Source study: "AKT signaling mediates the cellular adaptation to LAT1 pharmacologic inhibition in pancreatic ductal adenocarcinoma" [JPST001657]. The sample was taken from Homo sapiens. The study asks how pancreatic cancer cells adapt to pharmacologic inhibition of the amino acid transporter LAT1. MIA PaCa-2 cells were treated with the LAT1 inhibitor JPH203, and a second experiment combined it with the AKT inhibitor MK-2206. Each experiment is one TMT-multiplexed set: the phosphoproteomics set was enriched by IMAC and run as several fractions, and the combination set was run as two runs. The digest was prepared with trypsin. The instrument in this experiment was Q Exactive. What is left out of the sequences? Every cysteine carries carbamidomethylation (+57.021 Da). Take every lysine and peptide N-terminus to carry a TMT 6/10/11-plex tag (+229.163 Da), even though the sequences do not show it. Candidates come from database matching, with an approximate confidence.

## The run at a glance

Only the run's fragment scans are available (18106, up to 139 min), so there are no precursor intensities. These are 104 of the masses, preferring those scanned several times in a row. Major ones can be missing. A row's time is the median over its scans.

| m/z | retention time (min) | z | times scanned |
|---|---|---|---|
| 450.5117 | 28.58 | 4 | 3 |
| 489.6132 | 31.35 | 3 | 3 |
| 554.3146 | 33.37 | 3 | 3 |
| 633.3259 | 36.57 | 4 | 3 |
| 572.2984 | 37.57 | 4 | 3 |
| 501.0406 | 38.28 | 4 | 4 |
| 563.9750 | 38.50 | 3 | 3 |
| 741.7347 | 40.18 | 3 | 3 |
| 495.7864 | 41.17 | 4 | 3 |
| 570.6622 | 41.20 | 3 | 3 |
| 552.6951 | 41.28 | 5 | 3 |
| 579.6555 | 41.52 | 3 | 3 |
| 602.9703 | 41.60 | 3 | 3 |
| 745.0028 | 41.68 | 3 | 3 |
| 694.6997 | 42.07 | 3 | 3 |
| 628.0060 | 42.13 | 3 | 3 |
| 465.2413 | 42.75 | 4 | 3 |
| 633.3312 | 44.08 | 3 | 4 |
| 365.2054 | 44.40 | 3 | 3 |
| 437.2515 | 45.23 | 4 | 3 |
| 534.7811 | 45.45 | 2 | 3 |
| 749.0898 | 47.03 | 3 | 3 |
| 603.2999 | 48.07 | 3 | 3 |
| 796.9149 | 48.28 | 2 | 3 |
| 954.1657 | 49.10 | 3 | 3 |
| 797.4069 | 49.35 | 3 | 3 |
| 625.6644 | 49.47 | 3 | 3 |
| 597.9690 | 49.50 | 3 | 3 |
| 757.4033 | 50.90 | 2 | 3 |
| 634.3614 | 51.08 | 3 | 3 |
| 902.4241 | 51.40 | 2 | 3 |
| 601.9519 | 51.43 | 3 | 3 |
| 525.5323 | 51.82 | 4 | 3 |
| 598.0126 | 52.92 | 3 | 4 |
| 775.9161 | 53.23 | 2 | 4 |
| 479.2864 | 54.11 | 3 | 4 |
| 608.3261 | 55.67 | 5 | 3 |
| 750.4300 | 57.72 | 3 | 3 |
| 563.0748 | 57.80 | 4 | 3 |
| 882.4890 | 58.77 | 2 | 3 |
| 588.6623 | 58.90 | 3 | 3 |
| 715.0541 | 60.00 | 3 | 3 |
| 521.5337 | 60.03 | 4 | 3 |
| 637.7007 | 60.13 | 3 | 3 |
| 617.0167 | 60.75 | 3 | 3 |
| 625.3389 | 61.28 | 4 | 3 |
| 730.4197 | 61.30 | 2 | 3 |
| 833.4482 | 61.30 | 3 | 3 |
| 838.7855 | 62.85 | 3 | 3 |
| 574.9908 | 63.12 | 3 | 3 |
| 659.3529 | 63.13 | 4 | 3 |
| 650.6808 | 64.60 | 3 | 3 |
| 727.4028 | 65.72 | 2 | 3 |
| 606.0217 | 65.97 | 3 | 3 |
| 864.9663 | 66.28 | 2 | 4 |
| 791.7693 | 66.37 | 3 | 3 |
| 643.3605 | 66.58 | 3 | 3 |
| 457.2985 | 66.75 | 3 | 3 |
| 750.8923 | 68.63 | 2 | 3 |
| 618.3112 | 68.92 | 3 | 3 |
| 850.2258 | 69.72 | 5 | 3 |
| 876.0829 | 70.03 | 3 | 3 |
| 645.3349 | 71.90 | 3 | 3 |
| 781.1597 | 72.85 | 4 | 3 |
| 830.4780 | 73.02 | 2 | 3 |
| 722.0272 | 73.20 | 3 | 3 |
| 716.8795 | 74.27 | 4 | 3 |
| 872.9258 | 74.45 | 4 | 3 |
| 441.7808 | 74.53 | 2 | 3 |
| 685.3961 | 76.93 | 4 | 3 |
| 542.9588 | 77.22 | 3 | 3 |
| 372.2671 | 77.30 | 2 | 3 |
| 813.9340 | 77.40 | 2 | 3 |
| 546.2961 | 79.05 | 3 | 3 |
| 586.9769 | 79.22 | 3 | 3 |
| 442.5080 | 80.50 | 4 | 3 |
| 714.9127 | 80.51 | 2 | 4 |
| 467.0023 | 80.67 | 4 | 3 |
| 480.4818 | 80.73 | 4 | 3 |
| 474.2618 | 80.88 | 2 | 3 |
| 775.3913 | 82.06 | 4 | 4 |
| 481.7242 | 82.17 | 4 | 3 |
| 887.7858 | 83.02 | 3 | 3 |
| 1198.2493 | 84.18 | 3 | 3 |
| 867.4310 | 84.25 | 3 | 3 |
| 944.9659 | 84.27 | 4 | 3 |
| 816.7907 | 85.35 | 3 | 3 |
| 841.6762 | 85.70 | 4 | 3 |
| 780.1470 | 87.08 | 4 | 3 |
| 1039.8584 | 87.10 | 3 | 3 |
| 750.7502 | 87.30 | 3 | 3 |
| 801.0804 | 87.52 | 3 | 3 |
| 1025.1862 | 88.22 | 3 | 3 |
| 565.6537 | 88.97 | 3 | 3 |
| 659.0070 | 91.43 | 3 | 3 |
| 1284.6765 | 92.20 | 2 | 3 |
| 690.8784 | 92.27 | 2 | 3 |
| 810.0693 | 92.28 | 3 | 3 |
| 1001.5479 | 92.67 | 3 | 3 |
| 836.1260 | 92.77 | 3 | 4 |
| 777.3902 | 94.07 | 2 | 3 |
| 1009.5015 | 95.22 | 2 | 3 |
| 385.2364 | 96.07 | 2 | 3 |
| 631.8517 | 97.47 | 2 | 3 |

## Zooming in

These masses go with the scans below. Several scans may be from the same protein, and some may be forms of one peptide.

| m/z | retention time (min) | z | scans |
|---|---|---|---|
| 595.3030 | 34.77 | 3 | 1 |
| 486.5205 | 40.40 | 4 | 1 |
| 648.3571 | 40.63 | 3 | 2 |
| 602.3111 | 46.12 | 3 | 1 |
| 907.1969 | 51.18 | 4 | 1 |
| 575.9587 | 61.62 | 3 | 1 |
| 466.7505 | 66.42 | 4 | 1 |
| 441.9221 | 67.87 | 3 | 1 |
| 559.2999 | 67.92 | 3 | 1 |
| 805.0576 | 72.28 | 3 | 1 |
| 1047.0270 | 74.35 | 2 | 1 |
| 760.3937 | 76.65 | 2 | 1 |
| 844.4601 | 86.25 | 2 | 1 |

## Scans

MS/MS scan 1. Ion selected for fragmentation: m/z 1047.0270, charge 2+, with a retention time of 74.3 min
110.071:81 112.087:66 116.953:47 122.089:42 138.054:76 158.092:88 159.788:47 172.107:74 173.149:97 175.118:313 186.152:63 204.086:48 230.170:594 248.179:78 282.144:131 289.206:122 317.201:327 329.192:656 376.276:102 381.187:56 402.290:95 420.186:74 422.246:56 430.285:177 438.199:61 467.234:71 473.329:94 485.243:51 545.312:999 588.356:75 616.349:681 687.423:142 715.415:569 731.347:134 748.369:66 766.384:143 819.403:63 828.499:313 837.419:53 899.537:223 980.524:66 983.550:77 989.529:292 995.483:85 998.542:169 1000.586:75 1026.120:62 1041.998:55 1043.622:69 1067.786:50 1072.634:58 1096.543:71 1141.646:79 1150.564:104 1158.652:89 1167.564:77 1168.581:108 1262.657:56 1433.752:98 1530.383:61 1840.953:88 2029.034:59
Hits:
1. SIDAVIATASAPPSSS[Phospho]PGR (confidence 0.85)
2. SIDAVIATASAPPSS[Phospho]SPGR (confidence 0.10)
The fragments leave the site open.
Matched peaks (first sequence): {"112.087": "imm. R-NH3", "158.092": "y1-NH3", "175.118": "y1", "230.170": "tag ion", "282.144": "int PPS", "289.206": "a1", "317.201": "b1", "329.192": "y3", "402.290": "a2", "430.285": "b2", "485.243": "y5-H3PO4", "545.312": "b3", "588.356": "a4", "616.349": "b4", "687.423": "a5", "715.415": "b5", "766.384": "y8-H3PO4", "828.499": "b6", "837.419": "y9-H3PO4", "899.537": "b7", "995.483": "y11-H3PO4", "1000.586": "b8", "1096.543": "y12-H3PO4", "1158.652": "b10", "1167.564": "y13-H3PO4"}

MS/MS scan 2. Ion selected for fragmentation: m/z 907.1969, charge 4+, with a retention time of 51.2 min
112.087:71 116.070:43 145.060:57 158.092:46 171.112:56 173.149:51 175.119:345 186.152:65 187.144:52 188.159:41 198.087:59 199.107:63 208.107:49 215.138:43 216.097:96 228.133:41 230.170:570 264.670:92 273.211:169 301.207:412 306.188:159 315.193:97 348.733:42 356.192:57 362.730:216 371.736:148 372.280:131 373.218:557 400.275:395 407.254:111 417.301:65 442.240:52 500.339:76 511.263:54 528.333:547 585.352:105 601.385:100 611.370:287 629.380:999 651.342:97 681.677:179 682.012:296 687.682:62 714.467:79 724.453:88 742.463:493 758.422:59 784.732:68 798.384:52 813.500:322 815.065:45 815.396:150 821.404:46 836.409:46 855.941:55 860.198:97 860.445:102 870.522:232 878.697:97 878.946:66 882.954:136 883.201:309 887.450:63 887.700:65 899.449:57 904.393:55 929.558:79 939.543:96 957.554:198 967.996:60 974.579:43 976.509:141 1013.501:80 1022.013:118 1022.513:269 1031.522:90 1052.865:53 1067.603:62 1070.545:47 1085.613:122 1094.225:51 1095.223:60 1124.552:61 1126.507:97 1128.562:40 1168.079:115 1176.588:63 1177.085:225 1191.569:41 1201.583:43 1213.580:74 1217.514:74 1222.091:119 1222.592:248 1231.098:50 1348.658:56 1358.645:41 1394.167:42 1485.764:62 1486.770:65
Hits:
1. AVQTLAGSQPTSDKPSQRPSESTNCS[Phospho]PTR (confidence 0.90)
2. AVQTLAGSQPTSDKPSQRPSES[Phospho]TNCSPTR (confidence 0.05)
The fragments leave the site open.
Matched peaks (first sequence): {"112.087": "imm. R-NH3", "145.060": "int GS", "158.092": "y1-NH3", "171.112": "int PT-CO", "175.119": "y1", "187.144": "int TL-CO", "198.087": "int SQ-H2O", "199.107": "int PT", "215.138": "int TL", "216.097": "int SQ", "228.133": "int VQ", "230.170": "tag ion", "273.211": "a1", "301.207": "b1", "356.192": "y3-NH3", "372.280": "a2", "373.218": "y3", "400.275": "b2", "442.240": "y4-H3PO4", "500.339": "a3", "528.333": "b3", "601.385": "a4", "611.370": "b4-H2O", "629.380": "b4", "714.467": "a5", "724.453": "b5-H2O", "742.463": "b5", "758.422": "int PTSDK", "813.500": "b6", "870.522": "b7", "904.393": "y8-H3PO4", "929.558": "a8", "939.543": "b8-H2O", "957.554": "b8", "1022.013": "y16-H3PO4++", "1022.513": "y16-H3PO4++ isotope", "1067.603": "b9-H2O", "1085.613": "b9", "1217.514": "y11-H3PO4", "1222.091": "y20-H3PO4++", "1222.592": "y20-H3PO4++ isotope", "1485.764": "b13", "1486.770": "b13 isotope"}

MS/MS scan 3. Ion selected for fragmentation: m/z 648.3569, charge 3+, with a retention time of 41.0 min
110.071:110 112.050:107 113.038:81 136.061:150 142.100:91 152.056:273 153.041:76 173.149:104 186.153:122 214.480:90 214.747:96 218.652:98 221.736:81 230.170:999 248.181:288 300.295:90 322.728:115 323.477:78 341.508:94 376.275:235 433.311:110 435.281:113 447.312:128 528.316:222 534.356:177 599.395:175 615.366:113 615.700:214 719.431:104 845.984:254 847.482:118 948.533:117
Hits:
1. KGPSS[Phospho]TGASGQAK (confidence 0.55)
2. KGPS[Phospho]STGASGQAK (confidence 0.40)
3. KGPSST[Phospho]GASGQAK (confidence 0.05)
The fragments leave the site open.
Matched peaks (first sequence): {"230.170": "tag ion", "322.728": "b2++", "376.275": "y1", "447.312": "y2", "528.316": "b7-H3PO4++", "615.366": "y4-NH3", "615.700": "precursor-H3PO4+++", "847.482": "y7", "948.533": "y8"}

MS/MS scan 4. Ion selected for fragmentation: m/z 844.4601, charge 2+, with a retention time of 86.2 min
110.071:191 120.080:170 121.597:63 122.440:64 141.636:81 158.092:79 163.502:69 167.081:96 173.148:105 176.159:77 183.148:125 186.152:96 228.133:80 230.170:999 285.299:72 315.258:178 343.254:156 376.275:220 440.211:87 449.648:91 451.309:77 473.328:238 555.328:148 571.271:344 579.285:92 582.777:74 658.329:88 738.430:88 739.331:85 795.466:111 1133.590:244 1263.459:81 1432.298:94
Hits: unassigned

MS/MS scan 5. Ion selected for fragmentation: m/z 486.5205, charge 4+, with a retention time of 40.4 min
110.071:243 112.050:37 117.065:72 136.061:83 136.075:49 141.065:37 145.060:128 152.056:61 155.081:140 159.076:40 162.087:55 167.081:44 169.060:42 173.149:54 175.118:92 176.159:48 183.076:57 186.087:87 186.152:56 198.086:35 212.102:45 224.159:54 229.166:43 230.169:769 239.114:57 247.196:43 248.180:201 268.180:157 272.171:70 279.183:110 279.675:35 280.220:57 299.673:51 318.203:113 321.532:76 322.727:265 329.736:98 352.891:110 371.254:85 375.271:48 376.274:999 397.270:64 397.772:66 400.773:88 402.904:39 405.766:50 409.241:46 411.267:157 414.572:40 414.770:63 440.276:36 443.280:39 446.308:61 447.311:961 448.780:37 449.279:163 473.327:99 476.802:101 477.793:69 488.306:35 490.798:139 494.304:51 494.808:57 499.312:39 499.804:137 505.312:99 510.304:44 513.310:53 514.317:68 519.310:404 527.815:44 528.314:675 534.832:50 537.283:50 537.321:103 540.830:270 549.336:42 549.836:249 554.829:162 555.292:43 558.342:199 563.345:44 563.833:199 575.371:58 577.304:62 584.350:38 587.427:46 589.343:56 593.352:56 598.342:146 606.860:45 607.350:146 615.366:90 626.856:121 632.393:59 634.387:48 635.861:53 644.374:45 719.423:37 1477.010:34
Hits:
1. KGPSS[Phospho]TGASGQAK (confidence 0.55)
2. KGPS[Phospho]STGASGQAK (confidence 0.40)
The fragments leave the site open.
Matched peaks (first sequence): {"224.159": "y2++", "230.169": "tag ion", "279.675": "y3-NH3++", "322.727": "b2++", "371.254": "b3++", "376.274": "y1", "405.766": "b4-H2O++", "414.770": "b4++", "447.311": "y2", "449.279": "b5-H3PO4++", "499.804": "b6-H3PO4++", "528.314": "b7-H3PO4++", "558.342": "y3-NH3", "563.833": "b8-H3PO4++", "575.371": "y3", "577.304": "b7++", "587.427": "b1", "607.350": "b9-H3PO4++", "615.366": "y4-NH3", "632.393": "y4", "635.861": "b10-H3PO4++", "719.423": "y5"}

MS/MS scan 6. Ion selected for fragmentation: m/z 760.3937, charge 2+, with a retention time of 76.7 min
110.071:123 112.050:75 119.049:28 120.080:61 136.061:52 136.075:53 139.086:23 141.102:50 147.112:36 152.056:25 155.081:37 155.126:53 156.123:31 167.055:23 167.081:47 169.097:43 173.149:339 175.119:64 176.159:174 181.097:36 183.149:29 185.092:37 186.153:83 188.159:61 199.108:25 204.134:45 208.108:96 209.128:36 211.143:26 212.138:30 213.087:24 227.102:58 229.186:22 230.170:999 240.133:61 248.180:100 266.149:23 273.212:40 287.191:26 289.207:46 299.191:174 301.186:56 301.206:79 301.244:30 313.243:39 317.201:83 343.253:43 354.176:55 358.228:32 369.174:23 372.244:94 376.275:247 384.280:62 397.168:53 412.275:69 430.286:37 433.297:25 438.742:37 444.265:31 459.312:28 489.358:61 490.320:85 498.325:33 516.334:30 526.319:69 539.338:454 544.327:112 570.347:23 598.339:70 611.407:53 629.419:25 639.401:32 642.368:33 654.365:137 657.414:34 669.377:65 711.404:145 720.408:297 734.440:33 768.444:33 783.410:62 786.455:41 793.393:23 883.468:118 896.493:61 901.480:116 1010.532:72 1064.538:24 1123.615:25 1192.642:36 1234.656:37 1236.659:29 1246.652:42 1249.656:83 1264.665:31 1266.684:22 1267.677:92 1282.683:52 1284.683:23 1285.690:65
Hits:
1. S[Phospho]LNLEDYK (confidence 0.99)
Matched peaks: {"136.075": "imm. Y", "230.170": "tag ion", "369.174": "a1", "376.275": "y1", "397.168": "b1", "412.275": "b2-H3PO4", "526.319": "b3-H3PO4", "539.338": "y2", "639.401": "b4-H3PO4", "654.365": "y3", "711.404": "precursor-H3PO4++", "768.444": "b5-H3PO4", "783.410": "y4", "883.468": "b6-H3PO4", "896.493": "y5", "1010.532": "y6", "1123.615": "y7"}

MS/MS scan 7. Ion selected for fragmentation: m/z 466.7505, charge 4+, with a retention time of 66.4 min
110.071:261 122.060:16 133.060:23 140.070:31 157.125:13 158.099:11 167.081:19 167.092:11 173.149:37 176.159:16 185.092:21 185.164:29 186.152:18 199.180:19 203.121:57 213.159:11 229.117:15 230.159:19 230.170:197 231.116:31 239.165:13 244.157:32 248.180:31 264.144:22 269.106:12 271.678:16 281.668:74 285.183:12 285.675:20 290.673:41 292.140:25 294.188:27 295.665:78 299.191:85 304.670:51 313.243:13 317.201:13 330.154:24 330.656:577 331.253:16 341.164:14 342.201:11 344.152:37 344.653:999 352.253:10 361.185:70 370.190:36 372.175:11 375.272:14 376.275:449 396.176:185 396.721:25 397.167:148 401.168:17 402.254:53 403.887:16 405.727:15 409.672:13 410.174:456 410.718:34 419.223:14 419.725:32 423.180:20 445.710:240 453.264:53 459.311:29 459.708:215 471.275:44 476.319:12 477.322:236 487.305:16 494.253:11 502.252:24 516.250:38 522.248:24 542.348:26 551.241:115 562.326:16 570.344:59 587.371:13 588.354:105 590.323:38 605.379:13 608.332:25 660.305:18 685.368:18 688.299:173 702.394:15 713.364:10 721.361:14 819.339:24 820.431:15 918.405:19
Hits:
1. S[Phospho]PGHMVILDQTK (confidence 0.99)
Matched peaks: {"110.071": "imm. H", "185.164": "int VI-CO", "203.121": "int MV-CO", "213.159": "int VI", "229.117": "int LD", "230.159": "y2-H2O++", "230.170": "tag ion", "231.116": "int MV", "239.165": "y2++", "269.106": "int HM", "292.140": "int PGH", "294.188": "y3-H2O++", "295.665": "b4-H3PO4++", "342.201": "int ILD", "344.653": "b4++", "361.185": "b5-H3PO4++", "376.275": "y1", "397.167": "b1", "401.168": "b5-H2O++", "410.174": "b5++", "410.718": "b6-H3PO4++", "423.180": "int PGHM", "453.264": "b3-H3PO4", "459.311": "y2-H2O", "459.708": "b6++", "477.322": "y2", "516.250": "b7++", "522.248": "int PGHMV", "551.241": "b3", "587.371": "y3-H2O", "588.354": "y3-NH3", "590.323": "b4-H3PO4", "605.379": "y3", "660.305": "a4", "688.299": "b4", "702.394": "y4-H2O", "721.361": "b5-H3PO4", "819.339": "b5", "820.431": "b6-H3PO4", "918.405": "b6"}

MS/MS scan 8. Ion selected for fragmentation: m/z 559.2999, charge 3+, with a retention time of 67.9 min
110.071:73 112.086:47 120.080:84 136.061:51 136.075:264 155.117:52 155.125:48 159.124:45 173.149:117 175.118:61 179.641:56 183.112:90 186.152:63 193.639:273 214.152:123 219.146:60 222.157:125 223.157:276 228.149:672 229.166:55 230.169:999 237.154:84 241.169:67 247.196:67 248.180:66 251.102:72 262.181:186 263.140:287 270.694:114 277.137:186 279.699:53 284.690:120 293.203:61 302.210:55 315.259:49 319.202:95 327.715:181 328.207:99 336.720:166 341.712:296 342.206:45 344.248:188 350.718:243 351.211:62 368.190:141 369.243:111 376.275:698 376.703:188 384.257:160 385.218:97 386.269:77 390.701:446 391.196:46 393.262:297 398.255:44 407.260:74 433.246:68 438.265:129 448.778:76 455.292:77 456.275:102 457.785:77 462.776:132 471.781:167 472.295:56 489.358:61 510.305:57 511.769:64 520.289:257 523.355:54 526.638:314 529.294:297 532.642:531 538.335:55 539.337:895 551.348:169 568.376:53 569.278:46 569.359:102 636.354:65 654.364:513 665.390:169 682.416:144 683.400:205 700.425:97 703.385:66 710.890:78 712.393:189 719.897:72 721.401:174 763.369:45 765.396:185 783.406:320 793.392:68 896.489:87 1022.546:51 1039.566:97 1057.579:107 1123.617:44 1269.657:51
Relative to scan 6, this peptide measures about 156.11 Da heavier. Shared peaks include that scan's y1, y2, y3, y4, y5 and y7.
Hits:
1. RS[Phospho]LNLEDYK (confidence 0.99)
Matched peaks: {"112.086": "imm. R-NH3", "136.075": "imm. Y", "193.639": "b1++", "228.149": "b2-H3PO4++", "230.169": "tag ion", "277.137": "b2++", "284.690": "b3-H3PO4++", "341.712": "b4-H3PO4++", "376.275": "y1", "386.269": "b1", "390.701": "b4++", "398.255": "b5-H3PO4++", "455.292": "b2-H3PO4", "462.776": "b6-H3PO4++", "511.769": "b6++", "520.289": "b7-H3PO4++", "526.638": "precursor-H3PO4+++", "539.337": "y2", "568.376": "b3-H3PO4", "569.278": "b7++", "636.354": "y3-H2O", "654.364": "y3", "682.416": "b4-H3PO4", "763.369": "b4-NH3", "765.396": "y4-H2O", "783.406": "y4", "896.489": "y5", "1039.566": "b7-H3PO4", "1123.617": "y7"}

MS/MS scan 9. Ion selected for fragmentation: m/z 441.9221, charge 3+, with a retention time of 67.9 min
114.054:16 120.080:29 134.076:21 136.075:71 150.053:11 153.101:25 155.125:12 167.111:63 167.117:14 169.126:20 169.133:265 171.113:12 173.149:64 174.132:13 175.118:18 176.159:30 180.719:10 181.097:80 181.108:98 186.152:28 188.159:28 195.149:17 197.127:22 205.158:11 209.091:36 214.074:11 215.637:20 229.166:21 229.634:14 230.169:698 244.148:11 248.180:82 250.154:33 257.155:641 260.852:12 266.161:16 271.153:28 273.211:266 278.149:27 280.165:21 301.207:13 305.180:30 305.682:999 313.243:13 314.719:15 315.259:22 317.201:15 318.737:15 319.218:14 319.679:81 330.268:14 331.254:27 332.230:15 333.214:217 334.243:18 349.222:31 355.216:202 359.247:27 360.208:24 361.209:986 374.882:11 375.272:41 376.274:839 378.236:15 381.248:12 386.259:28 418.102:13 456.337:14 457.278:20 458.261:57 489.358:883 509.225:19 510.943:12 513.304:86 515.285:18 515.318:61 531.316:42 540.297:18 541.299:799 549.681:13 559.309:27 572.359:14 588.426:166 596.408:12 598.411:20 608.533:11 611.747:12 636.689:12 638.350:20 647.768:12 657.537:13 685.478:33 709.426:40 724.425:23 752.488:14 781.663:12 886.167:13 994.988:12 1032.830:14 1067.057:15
Hits:
1. MPT[Phospho]PVIK (confidence 0.99)
Matched peaks: {"169.133": "int PV-CO", "197.127": "int PV", "229.166": "y4+++", "230.169": "tag ion", "333.214": "a1", "359.247": "y1-NH3", "361.209": "b1", "376.274": "y1", "458.261": "b2", "489.358": "y2", "541.299": "b3-H3PO4", "588.426": "y3", "638.350": "b4-H3PO4", "685.478": "y4"}

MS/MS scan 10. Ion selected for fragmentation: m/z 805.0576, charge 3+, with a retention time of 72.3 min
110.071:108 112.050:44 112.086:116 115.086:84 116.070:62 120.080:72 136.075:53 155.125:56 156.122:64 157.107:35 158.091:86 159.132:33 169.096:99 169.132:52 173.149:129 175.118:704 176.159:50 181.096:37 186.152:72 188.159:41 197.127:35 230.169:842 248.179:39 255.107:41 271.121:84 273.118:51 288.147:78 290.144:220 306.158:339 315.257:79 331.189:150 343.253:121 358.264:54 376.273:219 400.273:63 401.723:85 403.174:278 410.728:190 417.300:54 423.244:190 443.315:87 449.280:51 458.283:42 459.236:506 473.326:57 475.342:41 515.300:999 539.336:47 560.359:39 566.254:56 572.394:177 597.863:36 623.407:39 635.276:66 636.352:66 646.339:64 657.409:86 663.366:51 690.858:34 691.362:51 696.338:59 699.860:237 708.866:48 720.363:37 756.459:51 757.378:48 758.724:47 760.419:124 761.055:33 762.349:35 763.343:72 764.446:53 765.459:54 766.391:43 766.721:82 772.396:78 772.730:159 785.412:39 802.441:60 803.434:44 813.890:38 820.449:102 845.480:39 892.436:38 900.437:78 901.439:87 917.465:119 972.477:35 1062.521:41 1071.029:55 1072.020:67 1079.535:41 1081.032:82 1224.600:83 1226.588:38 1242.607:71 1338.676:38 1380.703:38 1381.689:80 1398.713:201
Hits:
1. LGDMRN[Deamidated]S[Phospho]ATFKSFEDR (confidence 0.90)
Matched peaks: {"112.086": "imm. R-NH3", "120.080": "imm. F", "157.107": "y1-H2O", "158.091": "y1-NH3", "175.118": "y1", "230.169": "tag ion", "273.118": "y2-NH3", "290.144": "y2", "315.257": "a1", "343.253": "b1", "400.273": "b2", "401.723": "b5++", "403.174": "int DMR", "459.236": "b6++", "515.300": "b3", "566.254": "y4", "635.276": "y5-H2O", "646.339": "b4", "699.860": "y10-H3PO4++", "757.378": "y11-H3PO4++", "772.396": "precursor-H3PO4+++", "772.730": "precursor-H3PO4+++ isotope", "785.412": "b5-NH3", "802.441": "b5", "900.437": "b6-NH3", "901.439": "b6-NH3 isotope", "917.465": "b6", "1071.029": "b15-H3PO4++", "1398.713": "y10-H3PO4"}

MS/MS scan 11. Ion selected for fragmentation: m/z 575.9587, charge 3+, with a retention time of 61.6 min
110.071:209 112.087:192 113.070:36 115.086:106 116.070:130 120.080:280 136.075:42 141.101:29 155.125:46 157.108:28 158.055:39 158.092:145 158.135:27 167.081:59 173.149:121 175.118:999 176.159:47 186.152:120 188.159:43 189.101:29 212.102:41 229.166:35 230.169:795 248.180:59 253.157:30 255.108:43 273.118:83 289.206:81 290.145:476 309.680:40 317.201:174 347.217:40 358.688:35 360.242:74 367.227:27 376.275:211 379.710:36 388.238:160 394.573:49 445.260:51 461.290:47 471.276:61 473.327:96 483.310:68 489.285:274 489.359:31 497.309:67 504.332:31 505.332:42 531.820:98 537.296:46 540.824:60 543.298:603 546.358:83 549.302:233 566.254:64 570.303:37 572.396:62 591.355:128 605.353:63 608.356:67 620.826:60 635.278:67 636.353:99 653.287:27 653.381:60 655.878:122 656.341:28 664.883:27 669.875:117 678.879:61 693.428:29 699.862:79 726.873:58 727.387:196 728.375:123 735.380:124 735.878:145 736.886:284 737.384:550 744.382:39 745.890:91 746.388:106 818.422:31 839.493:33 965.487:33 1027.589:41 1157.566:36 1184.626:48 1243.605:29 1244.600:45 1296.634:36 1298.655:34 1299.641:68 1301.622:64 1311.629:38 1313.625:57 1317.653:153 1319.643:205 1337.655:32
Relative to scan 10, this peptide measures about 687.30 Da lighter. Shared peaks include that scan's y1, y2 and y4.
Hits:
1. SATFKS[Phospho]FEDR (confidence 0.99)
Matched peaks: {"112.087": "imm. R-NH3", "120.080": "imm. F", "157.108": "y1-H2O", "158.092": "y1-NH3", "175.118": "y1", "230.169": "tag ion", "273.118": "y2-NH3", "289.206": "a1", "290.145": "y2", "317.201": "b1", "360.242": "a2", "388.238": "b2", "461.290": "a3", "471.276": "b3-H2O", "489.285": "b3", "497.309": "b5++", "531.820": "b6-H3PO4++", "543.298": "precursor-H3PO4+++", "566.254": "y4", "570.303": "y7-H3PO4++", "605.353": "b7-H3PO4++", "608.356": "a4", "620.826": "y8-H3PO4++", "635.278": "y5-H3PO4", "636.353": "b4", "656.341": "y9-H3PO4++", "669.875": "b8-H3PO4++", "727.387": "b9-H3PO4++"}

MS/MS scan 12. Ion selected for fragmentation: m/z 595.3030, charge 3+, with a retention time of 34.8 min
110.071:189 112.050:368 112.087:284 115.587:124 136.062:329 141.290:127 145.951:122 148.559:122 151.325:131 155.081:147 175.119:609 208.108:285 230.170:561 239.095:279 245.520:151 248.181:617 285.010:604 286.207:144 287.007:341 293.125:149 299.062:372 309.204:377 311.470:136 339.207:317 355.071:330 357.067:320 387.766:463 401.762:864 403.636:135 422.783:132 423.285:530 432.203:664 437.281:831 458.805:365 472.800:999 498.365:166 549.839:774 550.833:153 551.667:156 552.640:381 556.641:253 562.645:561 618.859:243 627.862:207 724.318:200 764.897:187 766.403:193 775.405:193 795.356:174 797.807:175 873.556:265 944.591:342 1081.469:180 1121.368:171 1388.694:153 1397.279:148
Hits:
1. KSQAAPGSS[Phospho]PCR (confidence 0.85)
2. KSQAAPGS[Phospho]SPCR (confidence 0.15)
The fragments leave the site open.
Matched peaks (first sequence): {"112.087": "imm. R-NH3", "175.119": "y1", "230.170": "tag ion", "401.762": "b3++", "432.203": "y3", "437.281": "b4++", "472.800": "b5++", "549.839": "b7++", "562.645": "precursor-H3PO4+++", "627.862": "b9-H3PO4++", "873.556": "b4", "944.591": "b5"}

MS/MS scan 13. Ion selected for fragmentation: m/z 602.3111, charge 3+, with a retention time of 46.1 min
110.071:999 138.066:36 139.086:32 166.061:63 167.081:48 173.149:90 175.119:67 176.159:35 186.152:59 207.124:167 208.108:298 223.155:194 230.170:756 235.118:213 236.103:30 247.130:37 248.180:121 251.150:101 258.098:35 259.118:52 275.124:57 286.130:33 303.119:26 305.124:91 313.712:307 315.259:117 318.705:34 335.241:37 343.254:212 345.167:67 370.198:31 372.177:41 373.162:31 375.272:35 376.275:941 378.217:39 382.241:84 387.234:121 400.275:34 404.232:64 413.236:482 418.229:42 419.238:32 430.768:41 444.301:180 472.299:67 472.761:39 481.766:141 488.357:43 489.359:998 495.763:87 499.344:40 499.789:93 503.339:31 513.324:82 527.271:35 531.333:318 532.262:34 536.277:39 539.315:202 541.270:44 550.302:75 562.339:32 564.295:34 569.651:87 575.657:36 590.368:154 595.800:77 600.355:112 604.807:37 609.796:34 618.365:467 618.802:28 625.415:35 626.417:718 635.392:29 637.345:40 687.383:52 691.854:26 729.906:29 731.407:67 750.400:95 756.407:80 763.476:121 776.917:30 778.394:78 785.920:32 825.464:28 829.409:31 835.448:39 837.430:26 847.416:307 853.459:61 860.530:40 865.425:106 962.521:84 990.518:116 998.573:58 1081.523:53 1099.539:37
Hits:
1. LTSSCS[Phospho]PHHIK (confidence 0.99)
Matched peaks: {"110.071": "imm. H", "207.124": "int PH-CO", "223.155": "int HI-CO", "230.170": "tag ion", "235.118": "int PH", "247.130": "int HH-CO", "251.150": "int HI", "275.124": "int HH", "313.712": "y3++", "315.259": "a1", "343.254": "b1", "372.177": "int PHH", "376.275": "y1", "382.241": "y4++", "430.768": "y5++", "444.301": "b2", "489.359": "y2", "503.339": "a3", "513.324": "b3-H2O", "531.333": "b3", "541.270": "b8-H3PO4++", "569.651": "precursor-H3PO4+++", "590.368": "a4", "600.355": "b4-H2O", "609.796": "b9-H3PO4++", "618.365": "b4", "626.417": "y3", "750.400": "a5", "763.476": "y4", "778.394": "b5", "847.416": "b6-H3PO4", "860.530": "y5", "1081.523": "b8-H3PO4"}

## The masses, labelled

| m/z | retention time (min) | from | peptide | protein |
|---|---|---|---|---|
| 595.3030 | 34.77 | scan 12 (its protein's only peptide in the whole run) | KSQAAPGSS[Phospho]PCR (site uncertain) | AFAP1 (rests on one peptide) |
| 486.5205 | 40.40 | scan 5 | KGPSS[Phospho]TGASGQAK (site uncertain) | SLTM |
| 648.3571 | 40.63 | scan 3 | KGPSS[Phospho]TGASGQAK (site uncertain) | SLTM |
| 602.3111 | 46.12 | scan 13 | LTSSCS[Phospho]PHHIK | ASH1L |
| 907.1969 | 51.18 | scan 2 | AVQTLAGSQPTSDKPSQRPSESTNCS[Phospho]PTR (site uncertain) | ASH1L |
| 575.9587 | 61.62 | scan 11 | SATFKS[Phospho]FEDR | TPD52L2 |
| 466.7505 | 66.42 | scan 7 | S[Phospho]PGHMVILDQTK | SLTM |
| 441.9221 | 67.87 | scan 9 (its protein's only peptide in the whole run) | MPT[Phospho]PVIK | FH (rests on one peptide) |
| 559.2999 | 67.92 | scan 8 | RS[Phospho]LNLEDYK | RTF1 |
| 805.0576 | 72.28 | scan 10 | LGDMRN[Deamidated]S[Phospho]ATFKSFEDR | TPD52L2 |
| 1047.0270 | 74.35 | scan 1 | SIDAVIATASAPPSSS[Phospho]PGR (site uncertain) | ASH1L |
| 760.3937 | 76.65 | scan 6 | S[Phospho]LNLEDYK | RTF1 |
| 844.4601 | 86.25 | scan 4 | unknown | - |

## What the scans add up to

- Scans 1, 2 and 13: 3 peptides of Histone-lysine N-methyltransferase ASH1L (ASH1L, Q9NR48). These scans cover residues 1656-1684, 1733-1751 and 1786-1796 of its 2969 residues.
- Scans 3, 5 and 7: 2 peptides of SAFB-like transcription modulator (SLTM, Q9NWH9). These scans cover residues 340-352 and 553-564 of its 1034 residues.
- Scans 6 and 8: 2 peptides of RNA polymerase-associated protein RTF1 homolog (RTF1, Q92541). These scans cover residues 696-704 of its 710 residues.
- Scans 10 and 11: 2 peptides of Tumor protein D54 (TPD52L2, O43399). These scans cover residues 155-170 of its 206 residues.